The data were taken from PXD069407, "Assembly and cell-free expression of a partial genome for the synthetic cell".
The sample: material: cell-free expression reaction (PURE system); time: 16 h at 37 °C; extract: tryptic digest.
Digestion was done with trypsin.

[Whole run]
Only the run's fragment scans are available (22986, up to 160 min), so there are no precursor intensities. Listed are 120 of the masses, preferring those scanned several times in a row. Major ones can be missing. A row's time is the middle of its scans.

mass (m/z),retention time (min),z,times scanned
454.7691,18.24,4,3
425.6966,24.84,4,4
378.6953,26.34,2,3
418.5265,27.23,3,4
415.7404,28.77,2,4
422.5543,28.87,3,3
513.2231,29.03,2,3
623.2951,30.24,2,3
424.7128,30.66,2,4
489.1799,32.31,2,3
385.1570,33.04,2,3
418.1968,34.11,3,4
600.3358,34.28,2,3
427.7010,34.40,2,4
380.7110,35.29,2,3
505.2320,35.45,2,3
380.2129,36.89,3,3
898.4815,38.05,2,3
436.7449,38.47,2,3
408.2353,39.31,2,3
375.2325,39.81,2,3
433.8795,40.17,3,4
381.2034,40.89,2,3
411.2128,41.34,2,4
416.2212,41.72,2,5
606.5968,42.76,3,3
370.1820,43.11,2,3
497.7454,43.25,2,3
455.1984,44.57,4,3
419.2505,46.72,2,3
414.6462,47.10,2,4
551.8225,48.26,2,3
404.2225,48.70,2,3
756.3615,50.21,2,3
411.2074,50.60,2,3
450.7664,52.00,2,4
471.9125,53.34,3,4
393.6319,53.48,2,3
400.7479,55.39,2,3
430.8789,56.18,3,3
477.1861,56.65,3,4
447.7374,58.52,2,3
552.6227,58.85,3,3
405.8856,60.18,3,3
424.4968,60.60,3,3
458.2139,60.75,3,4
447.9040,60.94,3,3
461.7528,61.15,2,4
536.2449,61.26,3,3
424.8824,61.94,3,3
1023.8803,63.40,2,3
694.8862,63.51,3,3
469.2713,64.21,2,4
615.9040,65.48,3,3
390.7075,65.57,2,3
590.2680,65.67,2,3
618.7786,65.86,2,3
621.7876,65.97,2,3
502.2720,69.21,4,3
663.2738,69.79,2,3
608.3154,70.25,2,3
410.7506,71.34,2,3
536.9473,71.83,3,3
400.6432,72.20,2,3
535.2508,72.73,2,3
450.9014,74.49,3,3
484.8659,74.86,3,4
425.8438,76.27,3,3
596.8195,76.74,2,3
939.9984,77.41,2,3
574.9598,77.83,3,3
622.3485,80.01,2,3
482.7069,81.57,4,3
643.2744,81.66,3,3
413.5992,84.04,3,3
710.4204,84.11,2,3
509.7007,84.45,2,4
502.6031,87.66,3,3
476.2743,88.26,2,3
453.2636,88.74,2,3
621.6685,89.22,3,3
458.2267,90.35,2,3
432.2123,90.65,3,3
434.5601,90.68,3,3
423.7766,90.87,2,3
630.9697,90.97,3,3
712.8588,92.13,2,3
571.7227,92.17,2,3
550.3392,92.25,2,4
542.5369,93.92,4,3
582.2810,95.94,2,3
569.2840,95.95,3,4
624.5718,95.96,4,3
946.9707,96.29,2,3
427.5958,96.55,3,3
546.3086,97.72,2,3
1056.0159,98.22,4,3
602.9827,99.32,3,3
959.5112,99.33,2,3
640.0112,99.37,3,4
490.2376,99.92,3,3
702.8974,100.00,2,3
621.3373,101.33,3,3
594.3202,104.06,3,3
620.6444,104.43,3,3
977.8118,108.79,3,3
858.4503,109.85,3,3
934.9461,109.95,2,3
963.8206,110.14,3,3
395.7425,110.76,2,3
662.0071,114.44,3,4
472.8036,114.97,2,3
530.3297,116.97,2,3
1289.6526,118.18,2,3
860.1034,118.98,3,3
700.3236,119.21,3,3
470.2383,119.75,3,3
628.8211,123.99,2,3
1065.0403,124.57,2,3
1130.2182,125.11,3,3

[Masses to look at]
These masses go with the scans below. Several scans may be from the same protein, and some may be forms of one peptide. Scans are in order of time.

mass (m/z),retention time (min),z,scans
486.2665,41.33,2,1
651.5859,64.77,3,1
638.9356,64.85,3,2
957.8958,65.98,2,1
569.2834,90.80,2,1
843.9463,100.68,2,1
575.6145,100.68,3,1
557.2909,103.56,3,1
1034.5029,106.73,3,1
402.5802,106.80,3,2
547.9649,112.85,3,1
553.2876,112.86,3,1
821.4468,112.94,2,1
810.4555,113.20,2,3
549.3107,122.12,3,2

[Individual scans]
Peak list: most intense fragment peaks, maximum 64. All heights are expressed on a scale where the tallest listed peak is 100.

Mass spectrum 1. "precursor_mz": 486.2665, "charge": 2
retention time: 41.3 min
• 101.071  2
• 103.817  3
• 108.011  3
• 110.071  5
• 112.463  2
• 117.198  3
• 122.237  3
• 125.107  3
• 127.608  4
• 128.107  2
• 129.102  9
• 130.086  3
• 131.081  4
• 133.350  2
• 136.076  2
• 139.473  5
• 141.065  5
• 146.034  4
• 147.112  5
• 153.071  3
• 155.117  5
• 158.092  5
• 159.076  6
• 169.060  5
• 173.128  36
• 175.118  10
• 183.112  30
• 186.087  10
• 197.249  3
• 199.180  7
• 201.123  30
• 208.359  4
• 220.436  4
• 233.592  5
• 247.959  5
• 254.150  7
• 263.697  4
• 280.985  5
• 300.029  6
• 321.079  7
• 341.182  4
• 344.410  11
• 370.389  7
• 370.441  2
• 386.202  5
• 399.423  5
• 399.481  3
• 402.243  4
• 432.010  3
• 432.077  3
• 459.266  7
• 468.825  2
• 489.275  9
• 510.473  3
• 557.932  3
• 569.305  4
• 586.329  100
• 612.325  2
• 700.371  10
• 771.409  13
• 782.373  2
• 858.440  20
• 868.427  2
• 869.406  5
Assigned peaks:
mz,ion
175.12,y1
402.24,y3
489.28,y4
586.33,y5
700.37,y6
771.41,y7
858.44,y8
201.12,b2
386.20,b4
158.09,y1-17
569.31,y5-17
183.11,b2-18
254.15,b3-18
173.13,a2
131.08,internal-SA-28
141.07,internal-SA-18
159.08,internal-SA
186.09,internal-AN
Best hit: LSANPSINR 99%
From: Glycerol-3-phosphate acyltransferase (plsB, P0A7A7, Escherichia coli)

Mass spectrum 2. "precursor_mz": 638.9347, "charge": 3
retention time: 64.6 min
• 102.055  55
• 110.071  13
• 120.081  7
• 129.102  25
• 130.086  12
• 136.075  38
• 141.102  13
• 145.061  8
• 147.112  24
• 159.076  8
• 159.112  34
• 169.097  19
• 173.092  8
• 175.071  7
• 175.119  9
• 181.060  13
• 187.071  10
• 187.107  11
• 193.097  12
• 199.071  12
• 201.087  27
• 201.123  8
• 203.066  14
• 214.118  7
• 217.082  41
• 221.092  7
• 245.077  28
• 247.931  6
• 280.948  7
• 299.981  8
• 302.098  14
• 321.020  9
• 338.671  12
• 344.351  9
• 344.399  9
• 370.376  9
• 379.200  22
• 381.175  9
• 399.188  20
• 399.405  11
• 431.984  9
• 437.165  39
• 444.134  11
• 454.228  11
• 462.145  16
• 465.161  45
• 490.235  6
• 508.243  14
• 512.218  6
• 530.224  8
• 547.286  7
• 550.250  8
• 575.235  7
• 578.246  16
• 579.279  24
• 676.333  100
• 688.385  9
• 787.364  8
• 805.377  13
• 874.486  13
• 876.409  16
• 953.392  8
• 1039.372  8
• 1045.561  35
Assigned peaks:
mz,ion
147.11,y1
379.20,y3
508.24,y4
579.28,y5
676.33,y6
338.67,y6^2
805.38,y7
876.41,y8
245.08,b2
302.10,b3
465.16,b4
578.25,b5
1039.37,b10
129.10,y1-18
130.09,y1-17
490.24,y4-18
787.36,y7-18
217.08,a2
437.17,a4
550.25,a5
141.10,internal-PA-28
145.06,internal-SG
159.08,internal-EG-28
169.10,internal-PA
173.09,internal-AE-28
175.07,internal-SD-28
187.07,internal-EG
193.10,internal-GY-28
201.09,internal-AE
201.12,internal-IS
203.07,internal-SD
221.09,internal-GY
399.19,internal-PAET
530.22,internal-PAETM
102.06,imm. E
136.08,imm. Y
Best hit: DEGYISDSGDAEPAETMK 99%
From: Glycerol-3-phosphate acyltransferase (plsB, P0A7A7, Escherichia coli)

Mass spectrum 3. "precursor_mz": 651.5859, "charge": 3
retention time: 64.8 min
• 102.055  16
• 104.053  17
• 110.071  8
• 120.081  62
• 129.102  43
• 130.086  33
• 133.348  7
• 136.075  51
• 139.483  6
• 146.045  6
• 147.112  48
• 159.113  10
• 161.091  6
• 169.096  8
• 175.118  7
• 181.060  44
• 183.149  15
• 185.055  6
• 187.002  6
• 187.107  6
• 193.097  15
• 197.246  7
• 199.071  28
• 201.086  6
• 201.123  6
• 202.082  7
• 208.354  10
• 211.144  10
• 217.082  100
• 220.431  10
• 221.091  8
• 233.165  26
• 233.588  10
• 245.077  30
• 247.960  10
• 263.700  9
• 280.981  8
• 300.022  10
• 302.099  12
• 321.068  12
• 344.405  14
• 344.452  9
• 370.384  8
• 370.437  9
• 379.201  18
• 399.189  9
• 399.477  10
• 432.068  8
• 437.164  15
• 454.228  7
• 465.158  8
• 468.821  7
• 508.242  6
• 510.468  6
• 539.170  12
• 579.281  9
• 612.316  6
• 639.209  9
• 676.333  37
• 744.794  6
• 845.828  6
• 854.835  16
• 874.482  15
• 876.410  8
Compared with scan 2, this peptide measures about 37.95 Da heavier. Recurring here: scan 2's b3, b4, y1, y3, y4, y5, y6 and y8.
Assigned peaks:
mz,ion
147.11,y1
379.20,y3
508.24,y4
579.28,y5
676.33,y6
876.41,y8
744.79,y14^2
854.84,y16^2
245.08,b2
302.10,b3
465.16,b4
129.10,y1-18
130.09,y1-17
845.83,y16-18^2
217.08,a2
437.16,a4
169.10,internal-PA
193.10,internal-GY-28
201.09,internal-AE
201.12,internal-IS
221.09,internal-GY
399.19,internal-PAET
102.06,imm. E
104.05,imm. M
136.08,imm. Y
Best hit: DEGYISDSGDAEPAETMK and a calcium ion in place of two protons (+37.947 Da), position not fixed by the fragments 90%
From: Glycerol-3-phosphate acyltransferase (plsB, P0A7A7, Escherichia coli)

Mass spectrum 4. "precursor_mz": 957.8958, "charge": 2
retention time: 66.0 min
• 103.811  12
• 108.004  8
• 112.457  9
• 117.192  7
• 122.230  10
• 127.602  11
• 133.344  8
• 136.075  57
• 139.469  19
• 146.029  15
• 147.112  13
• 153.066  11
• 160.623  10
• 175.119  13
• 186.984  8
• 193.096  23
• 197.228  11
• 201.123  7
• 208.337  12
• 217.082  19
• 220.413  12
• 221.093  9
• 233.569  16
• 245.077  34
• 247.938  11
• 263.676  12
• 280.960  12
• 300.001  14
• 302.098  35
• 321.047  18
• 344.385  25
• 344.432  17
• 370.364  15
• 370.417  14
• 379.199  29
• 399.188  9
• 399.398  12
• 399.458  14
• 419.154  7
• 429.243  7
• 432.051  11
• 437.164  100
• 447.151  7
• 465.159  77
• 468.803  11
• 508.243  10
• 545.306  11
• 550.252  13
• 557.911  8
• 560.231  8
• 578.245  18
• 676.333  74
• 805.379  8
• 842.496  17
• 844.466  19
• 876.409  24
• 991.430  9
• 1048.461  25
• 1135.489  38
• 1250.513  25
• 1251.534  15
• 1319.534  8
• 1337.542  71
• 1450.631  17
The same neutral mass as scan 2, at another charge. The peaks in common include that scan's b4, b5, y1, y3, y4, y6, y7 and y8.
Assigned peaks:
mz,ion
147.11,y1
379.20,y3
508.24,y4
676.33,y6
805.38,y7
876.41,y8
991.43,y9
1048.46,y10
1135.49,y11
1250.51,y12
1337.54,y13
1450.63,y14
245.08,b2
302.10,b3
465.16,b4
578.25,b5
1319.53,y13-18
447.15,b4-18
560.23,b5-18
217.08,a2
437.16,a4
550.25,a5
193.10,internal-GY-28
201.12,internal-IS
221.09,internal-GY
399.19,internal-PAET
136.08,imm. Y
Best hit: DEGYISDSGDAEPAETMK 99%
From: Glycerol-3-phosphate acyltransferase (plsB, P0A7A7, Escherichia coli)

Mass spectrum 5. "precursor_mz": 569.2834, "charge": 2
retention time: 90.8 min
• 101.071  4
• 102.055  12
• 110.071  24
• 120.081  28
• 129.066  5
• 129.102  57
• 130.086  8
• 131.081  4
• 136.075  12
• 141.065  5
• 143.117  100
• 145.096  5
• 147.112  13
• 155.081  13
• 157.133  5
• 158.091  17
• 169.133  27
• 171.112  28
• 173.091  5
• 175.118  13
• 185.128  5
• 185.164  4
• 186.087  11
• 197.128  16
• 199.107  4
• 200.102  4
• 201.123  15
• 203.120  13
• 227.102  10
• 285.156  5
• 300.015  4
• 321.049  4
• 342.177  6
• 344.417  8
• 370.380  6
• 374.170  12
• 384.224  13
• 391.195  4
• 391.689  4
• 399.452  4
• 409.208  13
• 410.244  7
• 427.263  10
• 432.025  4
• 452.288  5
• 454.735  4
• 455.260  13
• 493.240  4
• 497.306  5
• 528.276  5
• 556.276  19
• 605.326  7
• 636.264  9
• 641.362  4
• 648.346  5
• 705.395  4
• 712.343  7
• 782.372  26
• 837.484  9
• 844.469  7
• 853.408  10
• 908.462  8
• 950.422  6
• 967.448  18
Assigned peaks:
mz,ion
147.11,y1
409.21,y3
556.28,y4
782.37,y6
391.69,y6^2
853.41,y7
967.45,y8
171.11,b2
285.16,b3
129.10,y1-18
130.09,y1-17
391.20,y3-18
950.42,y8-17
143.12,a2
374.17,internal-PEF
636.26,internal-PEFFD
102.06,imm. E
120.08,imm. F
Best hit: GINAPEFFDK 99%
From: Glycerol-3-phosphate acyltransferase (plsB, P0A7A7, Escherichia coli)

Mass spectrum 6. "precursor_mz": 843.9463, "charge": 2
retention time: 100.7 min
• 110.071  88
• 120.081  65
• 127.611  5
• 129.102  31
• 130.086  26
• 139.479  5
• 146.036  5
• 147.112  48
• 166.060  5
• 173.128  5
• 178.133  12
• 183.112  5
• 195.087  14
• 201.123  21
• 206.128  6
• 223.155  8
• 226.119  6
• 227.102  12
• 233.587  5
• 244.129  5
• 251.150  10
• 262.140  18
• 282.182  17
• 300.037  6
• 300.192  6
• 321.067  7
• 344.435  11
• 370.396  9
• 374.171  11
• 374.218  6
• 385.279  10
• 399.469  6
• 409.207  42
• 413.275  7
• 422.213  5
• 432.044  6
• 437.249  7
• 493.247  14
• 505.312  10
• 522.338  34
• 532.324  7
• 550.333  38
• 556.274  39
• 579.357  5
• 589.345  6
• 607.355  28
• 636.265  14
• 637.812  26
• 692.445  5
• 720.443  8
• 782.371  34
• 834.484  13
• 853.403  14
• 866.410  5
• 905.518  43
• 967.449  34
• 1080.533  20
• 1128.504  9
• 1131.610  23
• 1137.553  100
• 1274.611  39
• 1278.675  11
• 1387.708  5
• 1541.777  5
Against scan 5, the neutral mass is about 549.33 Da heavier. Shared peaks include that scan's y1, y3, y4, y6, y7 and y8. Moved by the same mass: that scan's b2 to 720.44 (b7 here), b3 to 834.48 (b8 here).
Assigned peaks:
mz,ion
147.11,y1
262.14,y2
409.21,y3
556.27,y4
782.37,y6
853.40,y7
967.45,y8
1080.53,y9
1137.55,y10
1274.61,y11
637.81,y11^2
1387.71,y12
201.12,b2
300.19,b3
413.28,b4
550.33,b5
607.36,b6
720.44,b7
834.48,b8
905.52,b9
1131.61,b11
1278.68,b12
129.10,y1-18
130.09,y1-17
244.13,y2-18
183.11,b2-18
282.18,b3-18
532.32,b5-18
589.35,b6-18
173.13,a2
385.28,a4
522.34,a5
579.36,a6
692.45,a7
195.09,internal-HG
223.16,internal-LH-28
227.10,internal-PE
251.15,internal-LH
374.17,internal-PEF
422.21,internal-HGIN
437.25,internal-SVLH
636.27,internal-PEFFD
110.07,imm. H
120.08,imm. F
Best hit: LSVLHGINAPEFFDK 99%
From: Glycerol-3-phosphate acyltransferase (plsB, P0A7A7, Escherichia coli)

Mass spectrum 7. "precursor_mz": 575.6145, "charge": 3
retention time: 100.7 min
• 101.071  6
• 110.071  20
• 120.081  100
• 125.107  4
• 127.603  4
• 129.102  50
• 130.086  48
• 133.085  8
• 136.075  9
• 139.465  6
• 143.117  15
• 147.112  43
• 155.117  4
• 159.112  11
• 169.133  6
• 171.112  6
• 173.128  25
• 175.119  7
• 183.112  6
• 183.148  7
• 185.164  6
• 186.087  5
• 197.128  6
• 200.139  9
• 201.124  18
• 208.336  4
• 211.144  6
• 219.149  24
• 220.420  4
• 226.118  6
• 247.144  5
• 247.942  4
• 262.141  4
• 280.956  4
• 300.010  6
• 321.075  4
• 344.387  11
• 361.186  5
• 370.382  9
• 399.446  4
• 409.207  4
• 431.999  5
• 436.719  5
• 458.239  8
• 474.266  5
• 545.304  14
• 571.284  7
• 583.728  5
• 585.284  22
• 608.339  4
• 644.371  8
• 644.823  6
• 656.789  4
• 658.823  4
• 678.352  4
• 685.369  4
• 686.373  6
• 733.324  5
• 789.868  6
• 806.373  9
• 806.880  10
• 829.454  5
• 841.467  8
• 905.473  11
Compared with scan 6, this peptide measures about 37.94 Da heavier. Shared peaks include scan 6's b2, y1, y2 and y3. Shifted by that mass, divided by the ion's charge: that scan's y11^2 to 656.79.
Assigned peaks:
mz,ion
147.11,y1
262.14,y2
409.21,y3
656.79,y11^2
806.37,y14^2
201.12,b2
585.28,b11^2
658.82,b12^2
789.87,b14^2
129.10,y1-18
130.09,y1-17
183.11,b2-18
173.13,a2
143.12,internal-GI-28
171.11,internal-GI
186.09,internal-NA
110.07,imm. H
120.08,imm. F
806.88,y14^2 iso1
Best hit: LSVLHGINAPEFFDK + a calcium ion in place of two protons (+37.947 Da) (site open) 90%
From: Glycerol-3-phosphate acyltransferase (plsB, P0A7A7, Escherichia coli)

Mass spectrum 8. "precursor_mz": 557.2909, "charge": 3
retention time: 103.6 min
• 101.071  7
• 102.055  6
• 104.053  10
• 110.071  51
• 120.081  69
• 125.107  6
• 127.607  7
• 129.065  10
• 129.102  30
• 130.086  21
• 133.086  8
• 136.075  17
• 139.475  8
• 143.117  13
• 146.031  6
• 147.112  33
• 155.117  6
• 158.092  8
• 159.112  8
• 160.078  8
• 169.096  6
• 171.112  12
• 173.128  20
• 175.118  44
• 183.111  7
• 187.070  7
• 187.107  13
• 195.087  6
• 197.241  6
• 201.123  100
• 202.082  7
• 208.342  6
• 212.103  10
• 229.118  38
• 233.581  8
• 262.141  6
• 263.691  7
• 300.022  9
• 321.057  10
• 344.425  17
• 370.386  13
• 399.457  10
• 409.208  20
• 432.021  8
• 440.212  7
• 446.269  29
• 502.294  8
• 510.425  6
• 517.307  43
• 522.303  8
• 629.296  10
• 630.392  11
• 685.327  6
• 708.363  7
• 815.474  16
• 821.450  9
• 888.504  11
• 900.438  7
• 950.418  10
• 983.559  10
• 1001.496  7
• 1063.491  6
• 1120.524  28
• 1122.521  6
Against scan 6, this peptide measures about 17.03 Da lighter. Recurring here: scan 6's b2, y1, y2 and y3. Shifted by that mass, divided by the ion's charge: that scan's b9 to 888.50, y8 to 950.42, y9 to 1063.49, y10 to 1120.52, y11^2 to 629.30.
Assigned peaks:
mz,ion
147.11,y1
262.14,y2
409.21,y3
685.33,y5
950.42,y8
1063.49,y9
1120.52,y10
629.30,y11^2
201.12,b2
888.50,b9
129.10,y1-18
130.09,y1-17
183.11,b2-18
173.13,a2
143.12,internal-GI-28
159.11,internal-SV-28
169.10,internal-AP
171.11,internal-GI
187.11,internal-SV
195.09,internal-HG
102.06,imm. E
110.07,imm. H
120.08,imm. F
Best hit: LSVLHGIN(-17.03)APEFFDK 70%
From: Glycerol-3-phosphate acyltransferase (plsB, P0A7A7, Escherichia coli), if the peptide is right

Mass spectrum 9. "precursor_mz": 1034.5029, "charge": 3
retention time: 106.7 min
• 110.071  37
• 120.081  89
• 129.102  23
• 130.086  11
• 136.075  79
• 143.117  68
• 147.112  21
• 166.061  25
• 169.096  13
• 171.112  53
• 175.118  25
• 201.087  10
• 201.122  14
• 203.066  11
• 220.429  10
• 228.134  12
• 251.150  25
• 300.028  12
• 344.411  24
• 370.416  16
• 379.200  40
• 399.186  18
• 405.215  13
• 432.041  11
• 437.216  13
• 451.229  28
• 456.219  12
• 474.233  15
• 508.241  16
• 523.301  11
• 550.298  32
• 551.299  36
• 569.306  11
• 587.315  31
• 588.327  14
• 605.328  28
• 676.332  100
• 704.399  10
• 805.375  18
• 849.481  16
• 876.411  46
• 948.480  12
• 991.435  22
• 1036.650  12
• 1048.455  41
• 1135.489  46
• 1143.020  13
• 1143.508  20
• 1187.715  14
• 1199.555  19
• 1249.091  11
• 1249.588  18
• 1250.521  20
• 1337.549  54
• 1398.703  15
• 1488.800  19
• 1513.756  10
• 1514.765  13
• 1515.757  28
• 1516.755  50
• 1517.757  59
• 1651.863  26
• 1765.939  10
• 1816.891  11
Relative to scan 2, the neutral mass is about 1186.70 Da heavier. Recurring here: that scan's y1, y3, y4, y6, y7 and y8. Moved by the same mass: scan 2's b3 to 1488.80 (b14 here), b4 to 1651.86 (b15 here).
Assigned peaks:
mz,ion
147.11,y1
379.20,y3
508.24,y4
676.33,y6
805.38,y7
876.41,y8
991.44,y9
1048.46,y10
1135.49,y11
1250.52,y12
1337.55,y13
1143.02,y21^2
1199.56,y22^2
1249.09,y23^2
171.11,b2
405.22,b4
605.33,b6
704.40,b7
1187.72,b11
1488.80,b14
1651.86,b15
129.10,y1-18
130.09,y1-17
474.23,b5-18
587.32,b6-18
143.12,a2
169.10,internal-PA
201.09,internal-AE
201.12,internal-SL
203.07,internal-SD
399.19,internal-PAET
120.08,imm. F
136.08,imm. Y
1249.59,y23^2 iso1
Best hit: AVFSSLVLTLRDEGYISDSGDAEPAETMK 99%
From: Glycerol-3-phosphate acyltransferase (plsB, P0A7A7, Escherichia coli)

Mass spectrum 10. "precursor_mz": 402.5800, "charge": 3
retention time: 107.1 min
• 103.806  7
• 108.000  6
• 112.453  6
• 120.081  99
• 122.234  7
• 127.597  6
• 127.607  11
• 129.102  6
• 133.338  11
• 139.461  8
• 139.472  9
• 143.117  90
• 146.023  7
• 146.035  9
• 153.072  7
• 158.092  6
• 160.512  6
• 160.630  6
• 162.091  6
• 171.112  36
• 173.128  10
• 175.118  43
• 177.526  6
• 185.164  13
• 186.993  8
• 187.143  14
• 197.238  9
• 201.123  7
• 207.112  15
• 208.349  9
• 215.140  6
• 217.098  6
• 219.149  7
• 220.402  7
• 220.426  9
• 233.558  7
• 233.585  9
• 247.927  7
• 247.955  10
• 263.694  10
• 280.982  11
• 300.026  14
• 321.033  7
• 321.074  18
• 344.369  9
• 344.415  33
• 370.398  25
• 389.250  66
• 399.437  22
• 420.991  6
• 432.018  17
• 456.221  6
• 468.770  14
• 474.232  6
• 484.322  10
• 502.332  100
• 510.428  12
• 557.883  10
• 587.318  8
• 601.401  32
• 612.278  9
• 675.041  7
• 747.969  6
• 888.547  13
Assigned peaks:
mz,ion
175.12,y1
389.25,y3
502.33,y4
601.40,y5
888.55,y8
171.11,b2
158.09,y1-17
484.32,y4-18
474.23,b5-18
587.32,b6-18
143.12,a2
173.13,internal-SL-28
187.14,internal-LT-28
201.12,internal-SL
215.14,internal-LT
120.08,imm. F
Best hit: AVFSSLVLTLR 99%
From: Glycerol-3-phosphate acyltransferase (plsB, P0A7A7, Escherichia coli)

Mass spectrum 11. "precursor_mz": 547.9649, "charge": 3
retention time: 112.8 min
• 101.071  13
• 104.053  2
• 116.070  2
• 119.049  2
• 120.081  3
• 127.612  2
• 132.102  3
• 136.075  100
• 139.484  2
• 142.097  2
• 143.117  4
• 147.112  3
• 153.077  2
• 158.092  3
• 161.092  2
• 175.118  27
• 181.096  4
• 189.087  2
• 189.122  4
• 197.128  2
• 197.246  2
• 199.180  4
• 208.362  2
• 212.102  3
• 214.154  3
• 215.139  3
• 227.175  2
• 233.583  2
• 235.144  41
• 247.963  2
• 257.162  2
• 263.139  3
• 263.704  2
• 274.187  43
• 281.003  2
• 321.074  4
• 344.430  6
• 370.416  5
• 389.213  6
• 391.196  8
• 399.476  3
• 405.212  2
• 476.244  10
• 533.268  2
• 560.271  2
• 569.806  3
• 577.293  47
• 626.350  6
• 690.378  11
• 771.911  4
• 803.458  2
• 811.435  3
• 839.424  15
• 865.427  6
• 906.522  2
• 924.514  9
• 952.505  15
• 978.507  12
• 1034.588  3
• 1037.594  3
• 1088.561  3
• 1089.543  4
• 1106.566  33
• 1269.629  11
Assigned peaks:
mz,ion
175.12,y1
274.19,y2
389.21,y3
476.24,y4
577.29,y5
690.38,y6
803.46,y7
569.81,y10^2
626.35,y11^2
771.91,y13^2
263.14,b2
391.20,b3
839.42,b7
952.51,b8
158.09,y1-17
257.16,y2-17
560.27,y5-17
235.14,a2
811.44,a7
924.51,a8
161.09,internal-TS-28
189.09,internal-TS
197.13,internal-IT-18
199.18,internal-LL-28
215.14,internal-IT
227.18,internal-LL
405.21,internal-YQL
101.07,imm. Q
136.08,imm. Y
Best hit: VYQLLAELITSDVR with a sodium ion in place of a proton (+21.982 Da); the site is not settled 90%
From: Glycerol-3-phosphate acyltransferase (plsB, P0A7A7, Escherichia coli)

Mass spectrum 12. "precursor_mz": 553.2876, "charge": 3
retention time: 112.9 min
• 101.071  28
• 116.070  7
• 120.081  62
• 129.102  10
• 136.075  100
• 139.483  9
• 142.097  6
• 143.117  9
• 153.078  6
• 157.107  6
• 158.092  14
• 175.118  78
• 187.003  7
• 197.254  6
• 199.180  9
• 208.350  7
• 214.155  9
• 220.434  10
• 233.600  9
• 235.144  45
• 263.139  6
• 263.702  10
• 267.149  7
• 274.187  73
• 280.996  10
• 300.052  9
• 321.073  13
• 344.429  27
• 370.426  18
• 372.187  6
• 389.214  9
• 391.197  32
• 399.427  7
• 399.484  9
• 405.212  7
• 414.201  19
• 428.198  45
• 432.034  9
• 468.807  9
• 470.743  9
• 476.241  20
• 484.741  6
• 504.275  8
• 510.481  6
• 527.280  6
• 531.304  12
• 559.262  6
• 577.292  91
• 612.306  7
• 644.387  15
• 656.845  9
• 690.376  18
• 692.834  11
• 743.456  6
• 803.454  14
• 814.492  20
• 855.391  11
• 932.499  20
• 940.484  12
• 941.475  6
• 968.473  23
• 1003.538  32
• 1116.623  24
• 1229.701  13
Assigned peaks: no ion series assigned
Best hit: unassigned

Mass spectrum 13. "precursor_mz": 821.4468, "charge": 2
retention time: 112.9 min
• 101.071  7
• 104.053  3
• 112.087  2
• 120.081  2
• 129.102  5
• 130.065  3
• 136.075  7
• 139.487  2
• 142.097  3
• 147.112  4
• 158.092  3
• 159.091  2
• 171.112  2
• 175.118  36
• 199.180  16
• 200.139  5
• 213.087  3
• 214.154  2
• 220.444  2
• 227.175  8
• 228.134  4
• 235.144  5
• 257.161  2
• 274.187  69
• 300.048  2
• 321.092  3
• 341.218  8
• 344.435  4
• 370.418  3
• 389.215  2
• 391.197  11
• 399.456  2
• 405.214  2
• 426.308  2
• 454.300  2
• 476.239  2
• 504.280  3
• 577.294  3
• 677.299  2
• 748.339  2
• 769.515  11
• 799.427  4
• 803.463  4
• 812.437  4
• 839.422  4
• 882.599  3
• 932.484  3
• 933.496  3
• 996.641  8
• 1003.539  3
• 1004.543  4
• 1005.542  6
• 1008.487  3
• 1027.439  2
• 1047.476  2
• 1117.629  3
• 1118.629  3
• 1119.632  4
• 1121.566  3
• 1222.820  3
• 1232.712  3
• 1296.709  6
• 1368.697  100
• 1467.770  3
Same neutral mass as scan 11, at another charge and at about the same time. Shared peaks include that scan's b3, b7, y1, y2, y3, y4, y5 and y7.
Assigned peaks:
mz,ion
175.12,y1
274.19,y2
389.22,y3
476.24,y4
577.29,y5
803.46,y7
391.20,b3
504.28,b4
839.42,b7
1368.70,b12
1467.77,b13
158.09,y1-17
257.16,y2-17
1008.49,y9-17
1121.57,y10-17
235.14,a2
812.44,p-18^2
199.18,internal-LL-28
227.18,internal-LL
405.21,internal-YQL
101.07,imm. Q
112.09,imm. R-17
136.08,imm. Y
Best hit: VYQLLAELITSDVR + a sodium ion in place of a proton (+21.982 Da) (site open) 90%
From: Glycerol-3-phosphate acyltransferase (plsB, P0A7A7, Escherichia coli)

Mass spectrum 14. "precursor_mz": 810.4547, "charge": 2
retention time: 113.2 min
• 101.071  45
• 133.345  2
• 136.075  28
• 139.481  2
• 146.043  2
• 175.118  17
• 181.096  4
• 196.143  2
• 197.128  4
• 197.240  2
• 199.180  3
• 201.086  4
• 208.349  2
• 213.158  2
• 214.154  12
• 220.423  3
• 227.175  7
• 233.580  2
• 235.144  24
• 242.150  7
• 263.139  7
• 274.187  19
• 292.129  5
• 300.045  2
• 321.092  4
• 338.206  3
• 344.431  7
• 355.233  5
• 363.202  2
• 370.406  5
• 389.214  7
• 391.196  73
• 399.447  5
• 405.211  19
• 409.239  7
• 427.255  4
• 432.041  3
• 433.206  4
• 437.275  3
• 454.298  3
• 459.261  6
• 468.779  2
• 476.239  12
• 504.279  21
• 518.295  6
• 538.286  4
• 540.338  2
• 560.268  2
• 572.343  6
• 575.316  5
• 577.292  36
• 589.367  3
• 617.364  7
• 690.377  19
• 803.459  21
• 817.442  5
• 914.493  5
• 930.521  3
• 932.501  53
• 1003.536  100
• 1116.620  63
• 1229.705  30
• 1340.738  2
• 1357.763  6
Compared with scan 11, the neutral mass is about 21.98 Da lighter. Shared peaks include that scan's b2, b3, y1, y2, y3, y5, y6 and y7. Shifted by that mass: that scan's b7 to 817.44, b8 to 930.52.
Assigned peaks:
mz,ion
175.12,y1
274.19,y2
389.21,y3
577.29,y5
690.38,y6
803.46,y7
932.50,y8
1003.54,y9
1116.62,y10
1229.71,y11
1357.76,y12
263.14,b2
391.20,b3
504.28,b4
617.36,b5
817.44,b7
930.52,b8
560.27,y5-17
914.49,y8-18
1340.74,y12-17
235.14,a2
363.20,a3
589.37,a5
199.18,internal-LL-28
201.09,internal-AE
214.15,internal-QL-28
227.18,internal-LL
242.15,internal-QL
292.13,internal-YQ
355.23,internal-QLL
405.21,internal-YQL
427.26,internal-LLAE
518.30,internal-YQLL
101.07,imm. Q
136.08,imm. Y
Best hit: VYQLLAELITSDVR 99%
From: Glycerol-3-phosphate acyltransferase (plsB, P0A7A7, Escherichia coli)

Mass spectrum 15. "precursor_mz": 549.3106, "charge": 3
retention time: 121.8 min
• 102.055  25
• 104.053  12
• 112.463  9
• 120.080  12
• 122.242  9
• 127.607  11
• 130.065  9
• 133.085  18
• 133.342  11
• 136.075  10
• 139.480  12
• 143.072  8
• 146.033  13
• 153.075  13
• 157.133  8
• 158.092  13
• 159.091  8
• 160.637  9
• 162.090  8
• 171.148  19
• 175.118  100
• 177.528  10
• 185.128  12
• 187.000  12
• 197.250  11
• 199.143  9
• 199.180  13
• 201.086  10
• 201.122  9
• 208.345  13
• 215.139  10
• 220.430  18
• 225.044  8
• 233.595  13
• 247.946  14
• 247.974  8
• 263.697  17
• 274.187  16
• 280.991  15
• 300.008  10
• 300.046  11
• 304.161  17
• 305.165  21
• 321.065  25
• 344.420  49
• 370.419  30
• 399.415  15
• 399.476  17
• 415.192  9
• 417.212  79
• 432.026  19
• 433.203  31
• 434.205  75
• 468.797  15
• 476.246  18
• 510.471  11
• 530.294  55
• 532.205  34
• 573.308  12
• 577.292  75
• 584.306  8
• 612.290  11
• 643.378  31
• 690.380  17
Against scan 14, this peptide measures about 26.02 Da heavier. Recurring here: scan 14's y1, y2, y5 and y6. Shifted by that mass: scan 14's b3 to 417.21, b4 to 530.29, b5 to 643.38.
Assigned peaks:
mz,ion
175.12,y1
274.19,y2
476.25,y4
577.29,y5
690.38,y6
417.21,b3
530.29,b4
643.38,b5
158.09,y1-17
102.06,imm. E
136.08,imm. Y
Best hit: (+26.02)-VYQLLAELITSDVR 90%
From: Glycerol-3-phosphate acyltransferase (plsB, P0A7A7, Escherichia coli)

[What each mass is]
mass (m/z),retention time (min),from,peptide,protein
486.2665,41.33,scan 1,LSANPSINR,plsB
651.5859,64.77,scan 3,"DEGYISDSGDAEPAETMK, carrying a calcium ion in place of two protons (+37.947 Da) at an undetermined site",plsB
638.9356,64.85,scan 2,DEGYISDSGDAEPAETMK,plsB
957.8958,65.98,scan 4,DEGYISDSGDAEPAETMK,plsB
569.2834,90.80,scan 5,GINAPEFFDK,plsB
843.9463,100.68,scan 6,LSVLHGINAPEFFDK,plsB
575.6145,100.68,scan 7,"LSVLHGINAPEFFDK and a calcium ion in place of two protons (+37.947 Da), position not fixed by the fragments",plsB
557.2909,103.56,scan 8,LSVLHGIN(-17.03)APEFFDK (uncertain),"plsB, if the peptide is right"
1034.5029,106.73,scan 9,AVFSSLVLTLRDEGYISDSGDAEPAETMK,plsB
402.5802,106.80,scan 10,AVFSSLVLTLR,plsB
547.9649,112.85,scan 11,VYQLLAELITSDVR with a sodium ion in place of a proton (+21.982 Da) (unlocalised),plsB
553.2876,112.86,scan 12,unknown,-
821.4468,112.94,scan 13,"VYQLLAELITSDVR plus a sodium ion in place of a proton (+21.982 Da), site not determined",plsB
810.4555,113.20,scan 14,VYQLLAELITSDVR,plsB
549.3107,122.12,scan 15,(+26.02)-VYQLLAELITSDVR,plsB

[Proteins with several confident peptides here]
- Scans 1, 2, 3, 4, 5, 6, 7, 9, 10, 11, 13, 14 and 15: 7 peptides of Glycerol-3-phosphate acyltransferase (plsB, P0A7A7, Escherichia coli). These scans cover residues 717-725 and 739-796 of its 807 residues. Scan 8 may belong here too.